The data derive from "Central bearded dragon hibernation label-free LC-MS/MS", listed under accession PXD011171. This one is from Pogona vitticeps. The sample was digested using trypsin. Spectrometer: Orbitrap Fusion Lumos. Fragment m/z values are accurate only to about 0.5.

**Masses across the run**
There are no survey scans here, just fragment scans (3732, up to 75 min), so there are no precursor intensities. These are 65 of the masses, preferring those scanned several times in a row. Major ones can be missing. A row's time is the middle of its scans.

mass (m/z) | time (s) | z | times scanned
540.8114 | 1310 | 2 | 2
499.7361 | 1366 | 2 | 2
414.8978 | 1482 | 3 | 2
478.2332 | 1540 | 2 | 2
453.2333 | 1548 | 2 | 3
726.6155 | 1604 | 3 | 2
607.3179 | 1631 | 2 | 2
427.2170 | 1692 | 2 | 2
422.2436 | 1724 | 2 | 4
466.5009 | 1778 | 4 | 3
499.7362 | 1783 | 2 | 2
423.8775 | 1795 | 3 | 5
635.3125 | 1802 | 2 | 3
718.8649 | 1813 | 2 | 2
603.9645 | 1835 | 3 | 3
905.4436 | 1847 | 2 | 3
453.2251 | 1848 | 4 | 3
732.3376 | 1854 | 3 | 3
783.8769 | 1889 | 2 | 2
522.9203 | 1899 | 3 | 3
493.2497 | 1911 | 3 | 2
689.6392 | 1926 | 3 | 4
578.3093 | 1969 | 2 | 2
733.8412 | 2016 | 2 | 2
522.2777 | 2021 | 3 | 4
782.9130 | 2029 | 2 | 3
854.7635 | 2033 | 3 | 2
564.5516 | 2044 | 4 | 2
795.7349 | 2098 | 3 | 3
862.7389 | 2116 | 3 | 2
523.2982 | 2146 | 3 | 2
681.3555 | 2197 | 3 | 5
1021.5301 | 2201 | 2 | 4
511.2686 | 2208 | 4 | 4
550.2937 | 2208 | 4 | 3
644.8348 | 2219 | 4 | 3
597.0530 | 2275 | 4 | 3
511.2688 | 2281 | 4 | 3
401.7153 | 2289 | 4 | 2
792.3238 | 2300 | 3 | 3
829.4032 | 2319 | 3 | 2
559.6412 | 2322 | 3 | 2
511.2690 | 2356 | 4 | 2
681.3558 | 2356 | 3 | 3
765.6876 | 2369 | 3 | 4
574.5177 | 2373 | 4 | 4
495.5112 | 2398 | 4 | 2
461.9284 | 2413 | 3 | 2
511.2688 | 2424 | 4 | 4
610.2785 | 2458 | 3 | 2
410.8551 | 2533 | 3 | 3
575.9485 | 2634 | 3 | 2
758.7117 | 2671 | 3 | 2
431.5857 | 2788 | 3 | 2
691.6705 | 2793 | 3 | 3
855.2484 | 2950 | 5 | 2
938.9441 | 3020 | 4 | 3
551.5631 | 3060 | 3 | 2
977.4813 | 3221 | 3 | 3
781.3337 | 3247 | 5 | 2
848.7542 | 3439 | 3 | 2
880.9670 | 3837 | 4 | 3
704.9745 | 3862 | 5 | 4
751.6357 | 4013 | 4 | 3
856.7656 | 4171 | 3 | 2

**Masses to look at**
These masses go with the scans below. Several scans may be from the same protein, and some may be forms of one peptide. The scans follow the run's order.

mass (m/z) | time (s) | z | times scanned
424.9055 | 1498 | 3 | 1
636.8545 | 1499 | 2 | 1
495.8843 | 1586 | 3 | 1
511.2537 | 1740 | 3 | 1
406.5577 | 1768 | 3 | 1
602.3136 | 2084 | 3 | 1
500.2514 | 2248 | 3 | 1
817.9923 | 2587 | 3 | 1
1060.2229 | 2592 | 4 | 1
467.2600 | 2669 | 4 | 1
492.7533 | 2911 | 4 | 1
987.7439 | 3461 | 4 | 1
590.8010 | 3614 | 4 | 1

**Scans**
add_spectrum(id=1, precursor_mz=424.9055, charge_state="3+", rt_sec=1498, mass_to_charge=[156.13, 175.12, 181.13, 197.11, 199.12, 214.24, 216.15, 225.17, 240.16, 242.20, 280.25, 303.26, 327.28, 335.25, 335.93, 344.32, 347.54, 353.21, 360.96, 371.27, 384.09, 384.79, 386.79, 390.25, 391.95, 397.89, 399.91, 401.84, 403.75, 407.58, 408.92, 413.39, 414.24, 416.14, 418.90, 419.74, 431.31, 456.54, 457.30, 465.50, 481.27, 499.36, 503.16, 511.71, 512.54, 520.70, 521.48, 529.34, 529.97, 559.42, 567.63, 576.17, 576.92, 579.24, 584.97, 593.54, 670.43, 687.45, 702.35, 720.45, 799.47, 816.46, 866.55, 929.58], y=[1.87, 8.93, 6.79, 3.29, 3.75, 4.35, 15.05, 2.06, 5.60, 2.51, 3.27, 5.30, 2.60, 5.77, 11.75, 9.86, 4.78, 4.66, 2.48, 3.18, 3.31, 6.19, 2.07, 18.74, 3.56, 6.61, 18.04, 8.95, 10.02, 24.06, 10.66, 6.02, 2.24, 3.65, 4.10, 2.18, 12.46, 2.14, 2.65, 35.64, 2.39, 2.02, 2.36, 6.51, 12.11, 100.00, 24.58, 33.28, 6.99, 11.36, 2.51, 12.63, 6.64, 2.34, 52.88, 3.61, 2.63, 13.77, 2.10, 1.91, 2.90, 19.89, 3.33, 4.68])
Matches:
1. SQQLEQKQKR 0.99
Source protein: MAP7 domain-containing protein 2 isoform X1 (MAP7D2, A0ABM5FYB8)
Fragment assignments: 175.12 [y1]; 199.12 [b2-NH3]; 216.15 [b2]; 280.25 [y4++]; 303.26 [y2]; 335.93 [y5-NH3++]; 344.32 [y5++ or b3]; 399.91 [y6-H2O++]; 408.92 [y6++]; 431.31 [y3]; 457.30 [b4]; 465.50 [y7++]; 529.34 [y8++]; 559.42 [y4]; 593.54 [y9++]; 687.45 [y5]; 816.46 [y6]; 929.58 [y7]

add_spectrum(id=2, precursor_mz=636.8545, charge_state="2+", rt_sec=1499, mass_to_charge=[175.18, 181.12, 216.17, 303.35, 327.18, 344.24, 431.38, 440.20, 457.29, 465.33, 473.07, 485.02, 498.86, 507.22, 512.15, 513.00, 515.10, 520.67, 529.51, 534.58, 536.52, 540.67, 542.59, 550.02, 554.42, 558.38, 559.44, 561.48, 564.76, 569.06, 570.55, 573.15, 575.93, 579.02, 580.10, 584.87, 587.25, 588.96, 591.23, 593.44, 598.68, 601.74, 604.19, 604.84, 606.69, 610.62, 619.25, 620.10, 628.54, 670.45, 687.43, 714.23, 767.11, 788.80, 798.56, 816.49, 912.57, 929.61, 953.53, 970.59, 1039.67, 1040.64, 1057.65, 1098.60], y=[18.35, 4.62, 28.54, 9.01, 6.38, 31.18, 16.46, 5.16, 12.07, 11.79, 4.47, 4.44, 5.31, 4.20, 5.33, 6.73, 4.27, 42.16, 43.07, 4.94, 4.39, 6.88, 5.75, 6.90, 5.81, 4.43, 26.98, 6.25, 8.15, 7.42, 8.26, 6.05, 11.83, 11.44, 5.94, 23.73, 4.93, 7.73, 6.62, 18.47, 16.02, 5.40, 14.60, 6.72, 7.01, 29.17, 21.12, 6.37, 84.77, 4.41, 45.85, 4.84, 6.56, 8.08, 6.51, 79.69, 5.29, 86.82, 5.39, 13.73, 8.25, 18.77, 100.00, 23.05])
Same neutral mass as scan 1, in a different charge state and at about the same time. Recurring here: that scan's y3, y4, y5, y6, y7, y7++, y8++ and y9++.
Matches:
1. SQQLEQKQKR 0.99
Source protein: MAP7 domain-containing protein 2 isoform X1 (MAP7D2, A0ABM5FYB8)
Fragment assignments: 175.18 [y1]; 216.17 [b2]; 303.35 [y2]; 327.18 [b3-NH3]; 344.24 [b3]; 431.38 [y3]; 440.20 [b4-NH3]; 457.29 [b4]; 465.33 [y7++]; 529.51 [y8++]; 558.38 [a5]; 559.44 [y4]; 593.44 [y9++]; 670.45 [y5-NH3]; 687.43 [y5]; 798.56 [y6-H2O]; 816.49 [y6]; 912.57 [y7-NH3]; 929.61 [y7]; 953.53 [b8-NH3]; 970.59 [b8]; 1039.67 [y8-H2O]; 1040.64 [y8-NH3]; 1057.65 [y8]; 1098.60 [b9]

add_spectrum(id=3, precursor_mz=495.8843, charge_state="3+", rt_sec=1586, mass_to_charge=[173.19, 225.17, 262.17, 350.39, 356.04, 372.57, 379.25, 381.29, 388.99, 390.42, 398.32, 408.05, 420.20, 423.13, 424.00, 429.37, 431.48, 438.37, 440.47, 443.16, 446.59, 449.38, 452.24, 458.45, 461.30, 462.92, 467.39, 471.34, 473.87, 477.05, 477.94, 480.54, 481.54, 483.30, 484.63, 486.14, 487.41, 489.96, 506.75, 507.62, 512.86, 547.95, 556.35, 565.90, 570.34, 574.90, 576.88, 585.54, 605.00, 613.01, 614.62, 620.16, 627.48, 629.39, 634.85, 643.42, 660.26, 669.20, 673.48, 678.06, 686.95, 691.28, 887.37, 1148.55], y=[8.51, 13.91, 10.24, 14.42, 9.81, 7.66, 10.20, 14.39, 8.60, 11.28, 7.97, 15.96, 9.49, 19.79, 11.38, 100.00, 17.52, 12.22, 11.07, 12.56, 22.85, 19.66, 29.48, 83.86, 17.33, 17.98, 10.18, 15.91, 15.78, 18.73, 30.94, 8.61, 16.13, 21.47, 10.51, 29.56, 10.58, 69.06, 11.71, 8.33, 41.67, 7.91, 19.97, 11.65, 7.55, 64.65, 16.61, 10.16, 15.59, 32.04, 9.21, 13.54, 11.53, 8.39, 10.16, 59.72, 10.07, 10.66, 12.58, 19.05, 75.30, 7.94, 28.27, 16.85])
Matches:
1. ISHGEDRC(+57.02)GPDKD 0.99
Source protein: Protein S100-A7 (S100A7, A0A6J0V7A6)
Fragment assignments: 173.19 [a2]; 262.17 [y2]; 398.32 [b7++]; 429.37 [y11+++]; 458.45 [y12+++]; 477.94 [b8++]; 489.96 [p-H2O+++]; 506.75 [b9++]; 574.90 [y10++]; 613.01 [b11++]; 643.42 [y11++]; 686.95 [y12++]; 691.28 [y6]; 1148.55 [y10]

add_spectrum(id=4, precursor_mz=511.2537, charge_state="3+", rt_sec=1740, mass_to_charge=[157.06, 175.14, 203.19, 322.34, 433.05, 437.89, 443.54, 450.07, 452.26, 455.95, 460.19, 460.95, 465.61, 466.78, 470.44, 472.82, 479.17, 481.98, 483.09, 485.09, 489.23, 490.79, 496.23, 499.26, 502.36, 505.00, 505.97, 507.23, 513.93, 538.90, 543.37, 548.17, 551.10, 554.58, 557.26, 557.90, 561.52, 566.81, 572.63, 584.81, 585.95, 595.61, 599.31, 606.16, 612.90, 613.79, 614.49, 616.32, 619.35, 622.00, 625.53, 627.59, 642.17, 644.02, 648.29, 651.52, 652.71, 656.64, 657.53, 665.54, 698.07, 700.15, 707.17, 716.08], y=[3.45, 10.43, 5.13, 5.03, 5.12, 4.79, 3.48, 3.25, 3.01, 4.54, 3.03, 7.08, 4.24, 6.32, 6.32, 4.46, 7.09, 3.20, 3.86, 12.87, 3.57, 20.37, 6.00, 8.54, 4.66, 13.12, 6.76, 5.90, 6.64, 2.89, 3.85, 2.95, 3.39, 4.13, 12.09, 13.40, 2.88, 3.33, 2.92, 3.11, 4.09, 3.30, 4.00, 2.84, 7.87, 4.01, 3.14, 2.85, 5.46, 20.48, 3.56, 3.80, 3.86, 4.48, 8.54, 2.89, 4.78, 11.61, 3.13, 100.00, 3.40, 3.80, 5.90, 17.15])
Matches:
1. TTSESSVHSVGRER 0.99
Source protein: Protein transport protein sec16 (SEC16A, A0A6J0TQ96)
Fragment assignments: 175.14 [y1]; 203.19 [b2]; 460.19 [y3]; 499.26 [y4-H2O or b10-H2O++]; 505.00 [y9-H2O++]; 557.26 [y10++]; 616.32 [y5]; 622.00 [y11++]; 656.64 [y12-H2O++ or y12-NH3++]; 665.54 [y12++]; 716.08 [y13++]

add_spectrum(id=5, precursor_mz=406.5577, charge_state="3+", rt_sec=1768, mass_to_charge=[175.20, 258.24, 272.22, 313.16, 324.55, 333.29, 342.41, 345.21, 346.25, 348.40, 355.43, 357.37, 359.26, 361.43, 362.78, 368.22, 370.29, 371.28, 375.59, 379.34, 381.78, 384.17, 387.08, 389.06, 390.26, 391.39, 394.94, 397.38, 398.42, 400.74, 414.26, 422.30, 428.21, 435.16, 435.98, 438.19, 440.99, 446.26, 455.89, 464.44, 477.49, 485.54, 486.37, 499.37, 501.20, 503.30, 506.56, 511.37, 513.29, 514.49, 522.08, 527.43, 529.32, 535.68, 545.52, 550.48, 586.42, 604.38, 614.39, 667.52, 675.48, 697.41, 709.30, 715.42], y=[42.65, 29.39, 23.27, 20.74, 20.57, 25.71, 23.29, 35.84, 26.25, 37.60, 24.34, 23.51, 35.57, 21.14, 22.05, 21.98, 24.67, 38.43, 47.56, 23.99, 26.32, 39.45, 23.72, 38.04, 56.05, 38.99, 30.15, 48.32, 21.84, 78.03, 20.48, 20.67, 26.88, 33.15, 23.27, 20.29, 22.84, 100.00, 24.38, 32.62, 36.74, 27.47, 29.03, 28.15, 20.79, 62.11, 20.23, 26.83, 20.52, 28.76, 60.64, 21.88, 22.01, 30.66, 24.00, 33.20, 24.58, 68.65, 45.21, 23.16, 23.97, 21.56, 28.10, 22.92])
Matches:
1. RSDSPATLSKR 0.99
Source protein: MAP7 domain-containing protein 2 isoform X1 (MAP7D2, A0ABM5FYB8)
Fragment assignments: 175.20 [y1]; 272.22 [b5++]; 359.26 [b3]; 387.08 [y7++]; 390.26 [y3]; 400.74 [p-H2O+++]; 428.21 [b4-H2O]; 446.26 [b4]; 486.37 [y4-NH3]; 503.30 [y4]; 604.38 [y5]; 614.39 [b6]; 675.48 [y6]; 697.41 [b7-H2O]; 715.42 [b7]

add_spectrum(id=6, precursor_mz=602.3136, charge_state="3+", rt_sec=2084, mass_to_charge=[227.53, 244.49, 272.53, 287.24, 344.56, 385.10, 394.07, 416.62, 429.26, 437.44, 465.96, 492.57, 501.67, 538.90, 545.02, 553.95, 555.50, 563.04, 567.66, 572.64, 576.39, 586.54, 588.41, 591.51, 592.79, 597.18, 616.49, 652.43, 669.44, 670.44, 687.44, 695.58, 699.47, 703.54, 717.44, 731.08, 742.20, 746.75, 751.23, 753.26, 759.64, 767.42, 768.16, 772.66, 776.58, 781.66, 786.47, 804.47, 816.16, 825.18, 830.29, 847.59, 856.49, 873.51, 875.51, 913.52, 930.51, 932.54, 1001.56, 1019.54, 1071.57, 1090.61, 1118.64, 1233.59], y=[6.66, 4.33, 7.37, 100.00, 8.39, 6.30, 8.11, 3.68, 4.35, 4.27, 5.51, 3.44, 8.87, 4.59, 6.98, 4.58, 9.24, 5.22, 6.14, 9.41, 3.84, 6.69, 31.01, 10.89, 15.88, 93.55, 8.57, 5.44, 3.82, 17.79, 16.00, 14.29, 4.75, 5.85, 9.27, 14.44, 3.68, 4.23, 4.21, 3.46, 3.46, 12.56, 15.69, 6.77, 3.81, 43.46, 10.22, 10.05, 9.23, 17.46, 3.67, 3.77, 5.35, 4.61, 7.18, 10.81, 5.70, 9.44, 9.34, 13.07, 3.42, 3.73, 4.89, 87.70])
Matches:
1. SRTASLTSAGSVDGSRPR 0.99
Source protein: Protein NDRG4 isoform X1 (NDRG4, A0ABM5EU35)
Fragment assignments: 344.56 [y6++]; 437.44 [y8++]; 465.96 [y9++]; 545.02 [y11++]; 588.41 [a6]; 616.49 [b6]; 669.44 [y6-H2O]; 670.44 [y6-NH3]; 687.44 [y6]; 695.58 [y14++]; 699.47 [b7-H2O]; 717.44 [b7]; 731.08 [y15++]; 767.42 [b16++]; 781.66 [y16++]; 786.47 [y7]; 804.47 [b8]; 816.16 [b17++]; 856.49 [y8-NH3]; 873.51 [y8]; 875.51 [b9]; 913.52 [y9-NH3]; 930.51 [y9]; 932.54 [b10]; 1001.56 [y10]; 1019.54 [b11]; 1071.57 [y11-NH3]; 1118.64 [b12]; 1233.59 [b13]

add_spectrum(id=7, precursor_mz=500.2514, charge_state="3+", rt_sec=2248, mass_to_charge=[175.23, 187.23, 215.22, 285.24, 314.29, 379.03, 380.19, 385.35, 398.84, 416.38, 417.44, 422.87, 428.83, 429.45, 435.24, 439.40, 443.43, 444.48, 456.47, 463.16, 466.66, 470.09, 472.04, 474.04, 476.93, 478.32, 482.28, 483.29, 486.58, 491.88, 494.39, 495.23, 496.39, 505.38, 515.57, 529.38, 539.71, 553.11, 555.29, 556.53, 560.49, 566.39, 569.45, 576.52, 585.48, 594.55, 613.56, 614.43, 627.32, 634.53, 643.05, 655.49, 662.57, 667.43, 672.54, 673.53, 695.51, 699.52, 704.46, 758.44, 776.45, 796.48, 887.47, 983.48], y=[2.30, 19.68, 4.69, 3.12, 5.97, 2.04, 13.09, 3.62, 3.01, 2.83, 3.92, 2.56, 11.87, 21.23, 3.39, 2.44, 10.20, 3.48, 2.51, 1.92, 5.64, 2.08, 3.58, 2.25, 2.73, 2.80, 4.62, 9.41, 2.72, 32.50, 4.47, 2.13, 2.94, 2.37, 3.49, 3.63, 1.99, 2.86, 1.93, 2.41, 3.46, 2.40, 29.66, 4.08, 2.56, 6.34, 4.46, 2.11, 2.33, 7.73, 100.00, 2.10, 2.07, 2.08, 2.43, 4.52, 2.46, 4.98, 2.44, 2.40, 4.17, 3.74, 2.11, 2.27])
Matches:
1. TIFHDEEQRAPR 0.99
Source protein: AP-3 complex subunit delta-1 (AP3D1, A0A6J0SJA0)
Fragment assignments: 175.23 [y1]; 187.23 [a2]; 215.22 [b2]; 380.19 [y9+++]; 428.83 [y10+++]; 443.43 [y7++]; 491.88 [b8-H2O++ or y8-H2O++]; 569.45 [y9++]; 627.32 [y5]; 643.05 [y10++]; 699.52 [y11++]

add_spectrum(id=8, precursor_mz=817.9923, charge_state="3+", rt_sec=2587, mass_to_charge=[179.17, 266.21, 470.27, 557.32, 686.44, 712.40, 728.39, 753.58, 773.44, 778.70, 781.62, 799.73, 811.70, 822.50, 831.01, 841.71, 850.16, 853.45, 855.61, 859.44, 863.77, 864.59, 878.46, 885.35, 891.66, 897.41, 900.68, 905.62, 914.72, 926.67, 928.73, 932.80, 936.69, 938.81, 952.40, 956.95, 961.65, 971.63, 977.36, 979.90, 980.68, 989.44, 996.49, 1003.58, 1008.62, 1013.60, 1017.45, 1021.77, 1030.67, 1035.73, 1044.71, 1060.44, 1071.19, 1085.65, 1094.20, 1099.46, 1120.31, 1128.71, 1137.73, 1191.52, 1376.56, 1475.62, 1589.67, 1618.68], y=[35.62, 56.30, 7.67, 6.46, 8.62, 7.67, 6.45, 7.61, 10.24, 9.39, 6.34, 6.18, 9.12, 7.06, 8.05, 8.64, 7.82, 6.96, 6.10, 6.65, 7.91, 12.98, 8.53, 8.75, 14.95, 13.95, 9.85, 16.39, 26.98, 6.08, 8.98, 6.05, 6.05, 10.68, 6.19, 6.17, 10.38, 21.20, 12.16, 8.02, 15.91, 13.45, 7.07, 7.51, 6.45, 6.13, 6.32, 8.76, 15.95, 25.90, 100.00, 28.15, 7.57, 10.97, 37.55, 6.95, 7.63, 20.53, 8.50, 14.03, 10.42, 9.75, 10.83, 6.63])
Matches:
1. AC(+57.02)THSESSEAMGQVNHTMEVSC(+57.02) 0.99
Source protein: Protein NDRG4 isoform X1 (NDRG4, A0ABM5EU35)
Fragment assignments: 179.17 [y1]; 266.21 [y2]; 470.27 [b4]; 557.32 [b5]; 686.44 [b6]; 773.44 [b7]; 905.62 [b17-H2O++]; 914.72 [b17++]; 977.36 [y8]; 979.90 [b18++]; 989.44 [b9]; 1035.73 [b19-H2O++]; 1044.71 [b19++]; 1060.44 [b10]; 1094.20 [b20++]; 1128.71 [b21-H2O++]; 1137.73 [b21++]; 1191.52 [b11]; 1376.56 [b13]; 1475.62 [b14]; 1589.67 [b15]

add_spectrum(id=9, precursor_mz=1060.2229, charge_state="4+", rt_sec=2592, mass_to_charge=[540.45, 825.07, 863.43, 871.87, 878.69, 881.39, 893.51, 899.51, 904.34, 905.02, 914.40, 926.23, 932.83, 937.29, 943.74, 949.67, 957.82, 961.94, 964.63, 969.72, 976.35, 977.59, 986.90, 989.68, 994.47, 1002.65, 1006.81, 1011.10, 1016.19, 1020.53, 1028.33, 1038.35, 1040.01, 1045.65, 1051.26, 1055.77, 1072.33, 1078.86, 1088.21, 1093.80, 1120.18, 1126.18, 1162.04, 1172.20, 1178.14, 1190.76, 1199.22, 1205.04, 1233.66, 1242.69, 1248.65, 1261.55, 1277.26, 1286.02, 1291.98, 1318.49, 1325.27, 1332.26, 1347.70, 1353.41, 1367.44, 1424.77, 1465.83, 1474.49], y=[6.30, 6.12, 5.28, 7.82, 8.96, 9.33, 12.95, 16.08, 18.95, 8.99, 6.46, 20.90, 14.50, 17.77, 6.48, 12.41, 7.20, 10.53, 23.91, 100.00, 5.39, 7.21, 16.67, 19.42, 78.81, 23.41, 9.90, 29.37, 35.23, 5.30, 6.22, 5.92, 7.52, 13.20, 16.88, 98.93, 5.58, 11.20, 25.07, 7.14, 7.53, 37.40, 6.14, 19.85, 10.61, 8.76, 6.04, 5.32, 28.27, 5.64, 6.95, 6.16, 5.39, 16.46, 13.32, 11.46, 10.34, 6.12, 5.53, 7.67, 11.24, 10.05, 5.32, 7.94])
Matches:
1. SRTASLTSAGSVDGSRPRAC(+57.02)THSESSEAMGQVNHTMEVSC(+57.02) 0.90
Source protein: Protein NDRG4 isoform X1 (NDRG4, A0ABM5EU35)
Fragment assignments: 863.43 [y7]; 914.40 [b10-H2O]; 949.67 [b28+++]; 1002.65 [y27+++ or b11-NH3]; 1051.26 [b21-H2O++]; 1055.77 [p-H2O++++]; 1088.21 [b32+++]; 1126.18 [b33+++]; 1172.20 [b23++]; 1233.66 [b13]; 1261.55 [y11]; 1291.98 [b37+++]; 1325.27 [b38+++]; 1353.41 [y24++]; 1474.49 [y26++]

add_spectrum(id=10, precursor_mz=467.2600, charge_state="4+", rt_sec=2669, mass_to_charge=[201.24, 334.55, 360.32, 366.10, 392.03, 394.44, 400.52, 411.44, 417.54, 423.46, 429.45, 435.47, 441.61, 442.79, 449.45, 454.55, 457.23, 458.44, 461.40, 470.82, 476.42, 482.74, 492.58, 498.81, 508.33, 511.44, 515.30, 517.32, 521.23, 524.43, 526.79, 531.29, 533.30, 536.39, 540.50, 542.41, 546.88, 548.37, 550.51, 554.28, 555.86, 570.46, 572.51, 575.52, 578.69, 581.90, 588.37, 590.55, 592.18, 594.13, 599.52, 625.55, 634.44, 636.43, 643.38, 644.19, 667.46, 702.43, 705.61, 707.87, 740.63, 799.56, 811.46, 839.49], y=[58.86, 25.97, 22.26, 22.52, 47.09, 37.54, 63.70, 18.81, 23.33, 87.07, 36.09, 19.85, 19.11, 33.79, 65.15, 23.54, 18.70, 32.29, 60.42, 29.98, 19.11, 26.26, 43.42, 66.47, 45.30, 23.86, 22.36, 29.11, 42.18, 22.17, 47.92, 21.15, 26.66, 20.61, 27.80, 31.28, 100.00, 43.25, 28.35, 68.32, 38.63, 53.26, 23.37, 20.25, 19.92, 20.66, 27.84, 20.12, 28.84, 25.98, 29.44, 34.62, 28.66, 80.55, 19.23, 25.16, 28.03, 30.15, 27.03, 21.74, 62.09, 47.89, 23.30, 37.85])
Matches:
1. DLDINRPGSVPNAKTLR 0.99
Source protein: Protein NDRG4 isoform X1 (NDRG4, A0ABM5EU35)
Fragment assignments: 201.24 [a2]; 457.23 [b4]; 470.82 [y13+++]; 517.32 [y4]; 546.88 [y15+++]; 570.46 [y11++]; 588.37 [y5]; 702.43 [y6]; 705.61 [y13++]; 799.56 [y7]

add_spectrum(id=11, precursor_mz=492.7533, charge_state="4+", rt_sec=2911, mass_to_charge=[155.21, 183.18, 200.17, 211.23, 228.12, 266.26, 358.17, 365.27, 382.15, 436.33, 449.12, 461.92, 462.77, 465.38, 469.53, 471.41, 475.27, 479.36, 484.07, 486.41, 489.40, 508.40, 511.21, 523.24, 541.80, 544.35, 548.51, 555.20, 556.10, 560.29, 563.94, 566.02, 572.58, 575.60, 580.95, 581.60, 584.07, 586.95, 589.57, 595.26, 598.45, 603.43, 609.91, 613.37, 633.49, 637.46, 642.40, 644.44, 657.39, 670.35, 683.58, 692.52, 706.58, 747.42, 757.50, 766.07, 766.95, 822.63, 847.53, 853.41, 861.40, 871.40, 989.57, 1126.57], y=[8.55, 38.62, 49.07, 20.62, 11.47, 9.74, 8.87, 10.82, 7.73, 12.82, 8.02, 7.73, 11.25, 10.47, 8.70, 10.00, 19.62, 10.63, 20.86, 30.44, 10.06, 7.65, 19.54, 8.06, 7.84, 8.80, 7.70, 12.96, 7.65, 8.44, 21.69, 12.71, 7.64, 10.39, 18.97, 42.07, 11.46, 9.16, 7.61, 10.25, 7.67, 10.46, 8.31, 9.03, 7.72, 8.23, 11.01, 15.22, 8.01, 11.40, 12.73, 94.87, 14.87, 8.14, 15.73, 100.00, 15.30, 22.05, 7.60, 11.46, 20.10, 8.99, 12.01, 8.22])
Matches:
1. NIPIFPC(+57.02)HKNC(+57.02)TPTLR 0.99
Source protein: Regulator of G-protein signaling 7 isoform X1 (RGS7, A0ABM5FV32)
Fragment assignments: 200.17 [a2]; 228.12 [b2]; 461.92 [y11+++]; 486.41 [y4]; 511.21 [y12+++]; 563.94 [y9++]; 692.52 [y11++]; 747.42 [y6]; 766.07 [y12++]; 822.63 [y13++]; 861.40 [y7]; 871.40 [y14++]; 989.57 [y8]; 1126.57 [y9]

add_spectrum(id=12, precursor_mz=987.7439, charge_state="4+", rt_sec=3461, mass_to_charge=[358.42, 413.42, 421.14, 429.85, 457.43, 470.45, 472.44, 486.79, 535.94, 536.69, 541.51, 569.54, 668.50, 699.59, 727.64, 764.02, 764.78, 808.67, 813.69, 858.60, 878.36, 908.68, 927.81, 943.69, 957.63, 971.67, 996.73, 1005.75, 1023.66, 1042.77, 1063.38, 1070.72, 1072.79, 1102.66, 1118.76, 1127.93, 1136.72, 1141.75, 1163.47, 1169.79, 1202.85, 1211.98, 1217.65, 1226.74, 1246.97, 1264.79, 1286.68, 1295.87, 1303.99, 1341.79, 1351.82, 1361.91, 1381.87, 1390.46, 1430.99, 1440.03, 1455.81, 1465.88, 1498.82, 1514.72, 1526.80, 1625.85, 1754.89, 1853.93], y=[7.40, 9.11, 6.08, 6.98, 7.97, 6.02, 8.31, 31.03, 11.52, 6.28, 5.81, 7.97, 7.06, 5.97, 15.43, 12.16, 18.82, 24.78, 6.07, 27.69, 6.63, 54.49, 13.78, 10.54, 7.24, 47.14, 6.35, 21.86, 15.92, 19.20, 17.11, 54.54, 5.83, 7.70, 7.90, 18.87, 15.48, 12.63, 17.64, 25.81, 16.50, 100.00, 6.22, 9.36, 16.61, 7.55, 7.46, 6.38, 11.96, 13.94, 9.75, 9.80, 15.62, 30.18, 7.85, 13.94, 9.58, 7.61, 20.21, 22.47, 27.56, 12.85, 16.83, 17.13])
Matches:
1. TLRC(+57.02)PVMLVVGDNAPAEDGVVEC(+57.02)NSKLDPTTTTFLK 0.99
Source protein: Protein NDRG4 isoform X1 (NDRG4, A0ABM5EU35)
Fragment assignments: 429.85 [b7++]; 535.94 [b9++]; 699.59 [a6]; 727.64 [b6]; 764.02 [b14++]; 813.69 [y14++]; 858.60 [b7]; 908.68 [y8]; 927.81 [y16++]; 943.69 [a8]; 971.67 [b8]; 996.73 [y18-H2O++]; 1005.75 [y18++]; 1023.66 [y9]; 1042.77 [a9]; 1063.38 [y19++]; 1070.72 [b9]; 1127.93 [y20++]; 1136.72 [y10]; 1141.75 [a10]; 1163.47 [y21++]; 1169.79 [b10]; 1202.85 [y22-H2O++]; 1211.98 [y22++]; 1226.74 [b11]; 1264.79 [y11]; 1341.79 [b12]; 1351.82 [y12]; 1361.91 [y25++]; 1390.46 [y26++]; 1430.99 [y27-H2O++]; 1440.03 [y27++]; 1455.81 [b13]; 1465.88 [y13]; 1498.82 [a14]; 1526.80 [b14]; 1625.85 [y14]; 1754.89 [y15]; 1853.93 [y16]

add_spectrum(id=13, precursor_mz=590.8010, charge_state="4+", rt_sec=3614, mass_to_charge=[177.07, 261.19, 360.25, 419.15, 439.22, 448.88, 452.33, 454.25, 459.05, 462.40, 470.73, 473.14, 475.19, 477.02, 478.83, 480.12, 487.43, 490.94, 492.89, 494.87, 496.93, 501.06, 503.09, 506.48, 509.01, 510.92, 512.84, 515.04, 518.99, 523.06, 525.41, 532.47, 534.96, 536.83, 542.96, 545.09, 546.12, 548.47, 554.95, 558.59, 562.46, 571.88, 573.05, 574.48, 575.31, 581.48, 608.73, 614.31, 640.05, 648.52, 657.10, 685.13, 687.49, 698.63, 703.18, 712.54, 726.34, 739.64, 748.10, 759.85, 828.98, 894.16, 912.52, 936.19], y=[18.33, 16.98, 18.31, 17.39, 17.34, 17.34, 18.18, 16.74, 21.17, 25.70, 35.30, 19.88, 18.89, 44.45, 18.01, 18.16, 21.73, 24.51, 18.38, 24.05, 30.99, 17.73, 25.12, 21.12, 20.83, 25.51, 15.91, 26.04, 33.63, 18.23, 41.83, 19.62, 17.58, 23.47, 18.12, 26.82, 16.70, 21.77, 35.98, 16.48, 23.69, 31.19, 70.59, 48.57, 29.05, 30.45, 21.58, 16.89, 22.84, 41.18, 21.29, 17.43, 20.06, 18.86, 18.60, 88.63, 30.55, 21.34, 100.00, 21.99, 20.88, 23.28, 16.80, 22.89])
Matches:
1. C(+57.02)RAPEVAQHVFQAYETIVKN 0.99
Source protein: AP complex subunit beta (AP1B1, A0ABM5F2J2)
Fragment assignments: 261.19 [y2]; 360.25 [y3]; 473.14 [y4]; 525.41 [b9++]; 574.48 [y5]; 614.31 [b5]; 648.52 [b11++]; 712.54 [b12++]; 748.10 [b13++]; 894.16 [b15++]; 912.52 [b8]

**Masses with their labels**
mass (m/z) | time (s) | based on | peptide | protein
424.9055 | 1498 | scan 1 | SQQLEQKQKR | MAP7D2
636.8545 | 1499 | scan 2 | SQQLEQKQKR | MAP7D2
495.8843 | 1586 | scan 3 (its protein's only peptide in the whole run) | ISHGEDRC(+57.02)GPDKD | S100A7 (rests on one peptide)
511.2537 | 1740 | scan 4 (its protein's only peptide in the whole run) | TTSESSVHSVGRER | SEC16A (rests on one peptide)
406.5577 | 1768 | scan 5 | RSDSPATLSKR | MAP7D2
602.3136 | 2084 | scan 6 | SRTASLTSAGSVDGSRPR | NDRG4
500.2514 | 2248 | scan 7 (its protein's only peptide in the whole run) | TIFHDEEQRAPR | AP3D1 (rests on one peptide)
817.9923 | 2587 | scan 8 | AC(+57.02)THSESSEAMGQVNHTMEVSC(+57.02) | NDRG4
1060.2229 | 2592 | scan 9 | SRTASLTSAGSVDGSRPRAC(+57.02)THSESSEAMGQVNHTMEVSC(+57.02) | NDRG4
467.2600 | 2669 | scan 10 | DLDINRPGSVPNAKTLR | NDRG4
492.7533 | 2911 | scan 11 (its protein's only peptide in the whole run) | NIPIFPC(+57.02)HKNC(+57.02)TPTLR | RGS7 (rests on one peptide)
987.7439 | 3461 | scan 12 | TLRC(+57.02)PVMLVVGDNAPAEDGVVEC(+57.02)NSKLDPTTTTFLK | NDRG4
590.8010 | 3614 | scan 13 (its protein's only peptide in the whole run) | C(+57.02)RAPEVAQHVFQAYETIVKN | AP1B1 (rests on one peptide)

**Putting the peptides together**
- Scans 1, 2 and 5: 2 peptides of MAP7 domain-containing protein 2 isoform X1 (MAP7D2, A0ABM5FYB8). These scans cover residues 141-150 and 351-361 of its 785 residues.
- Scans 6, 8, 9, 10 and 12: 5 peptides of Protein NDRG4 isoform X1 (NDRG4, A0ABM5EU35). These scans cover residues 261-310 and 364-403 of its 403 residues.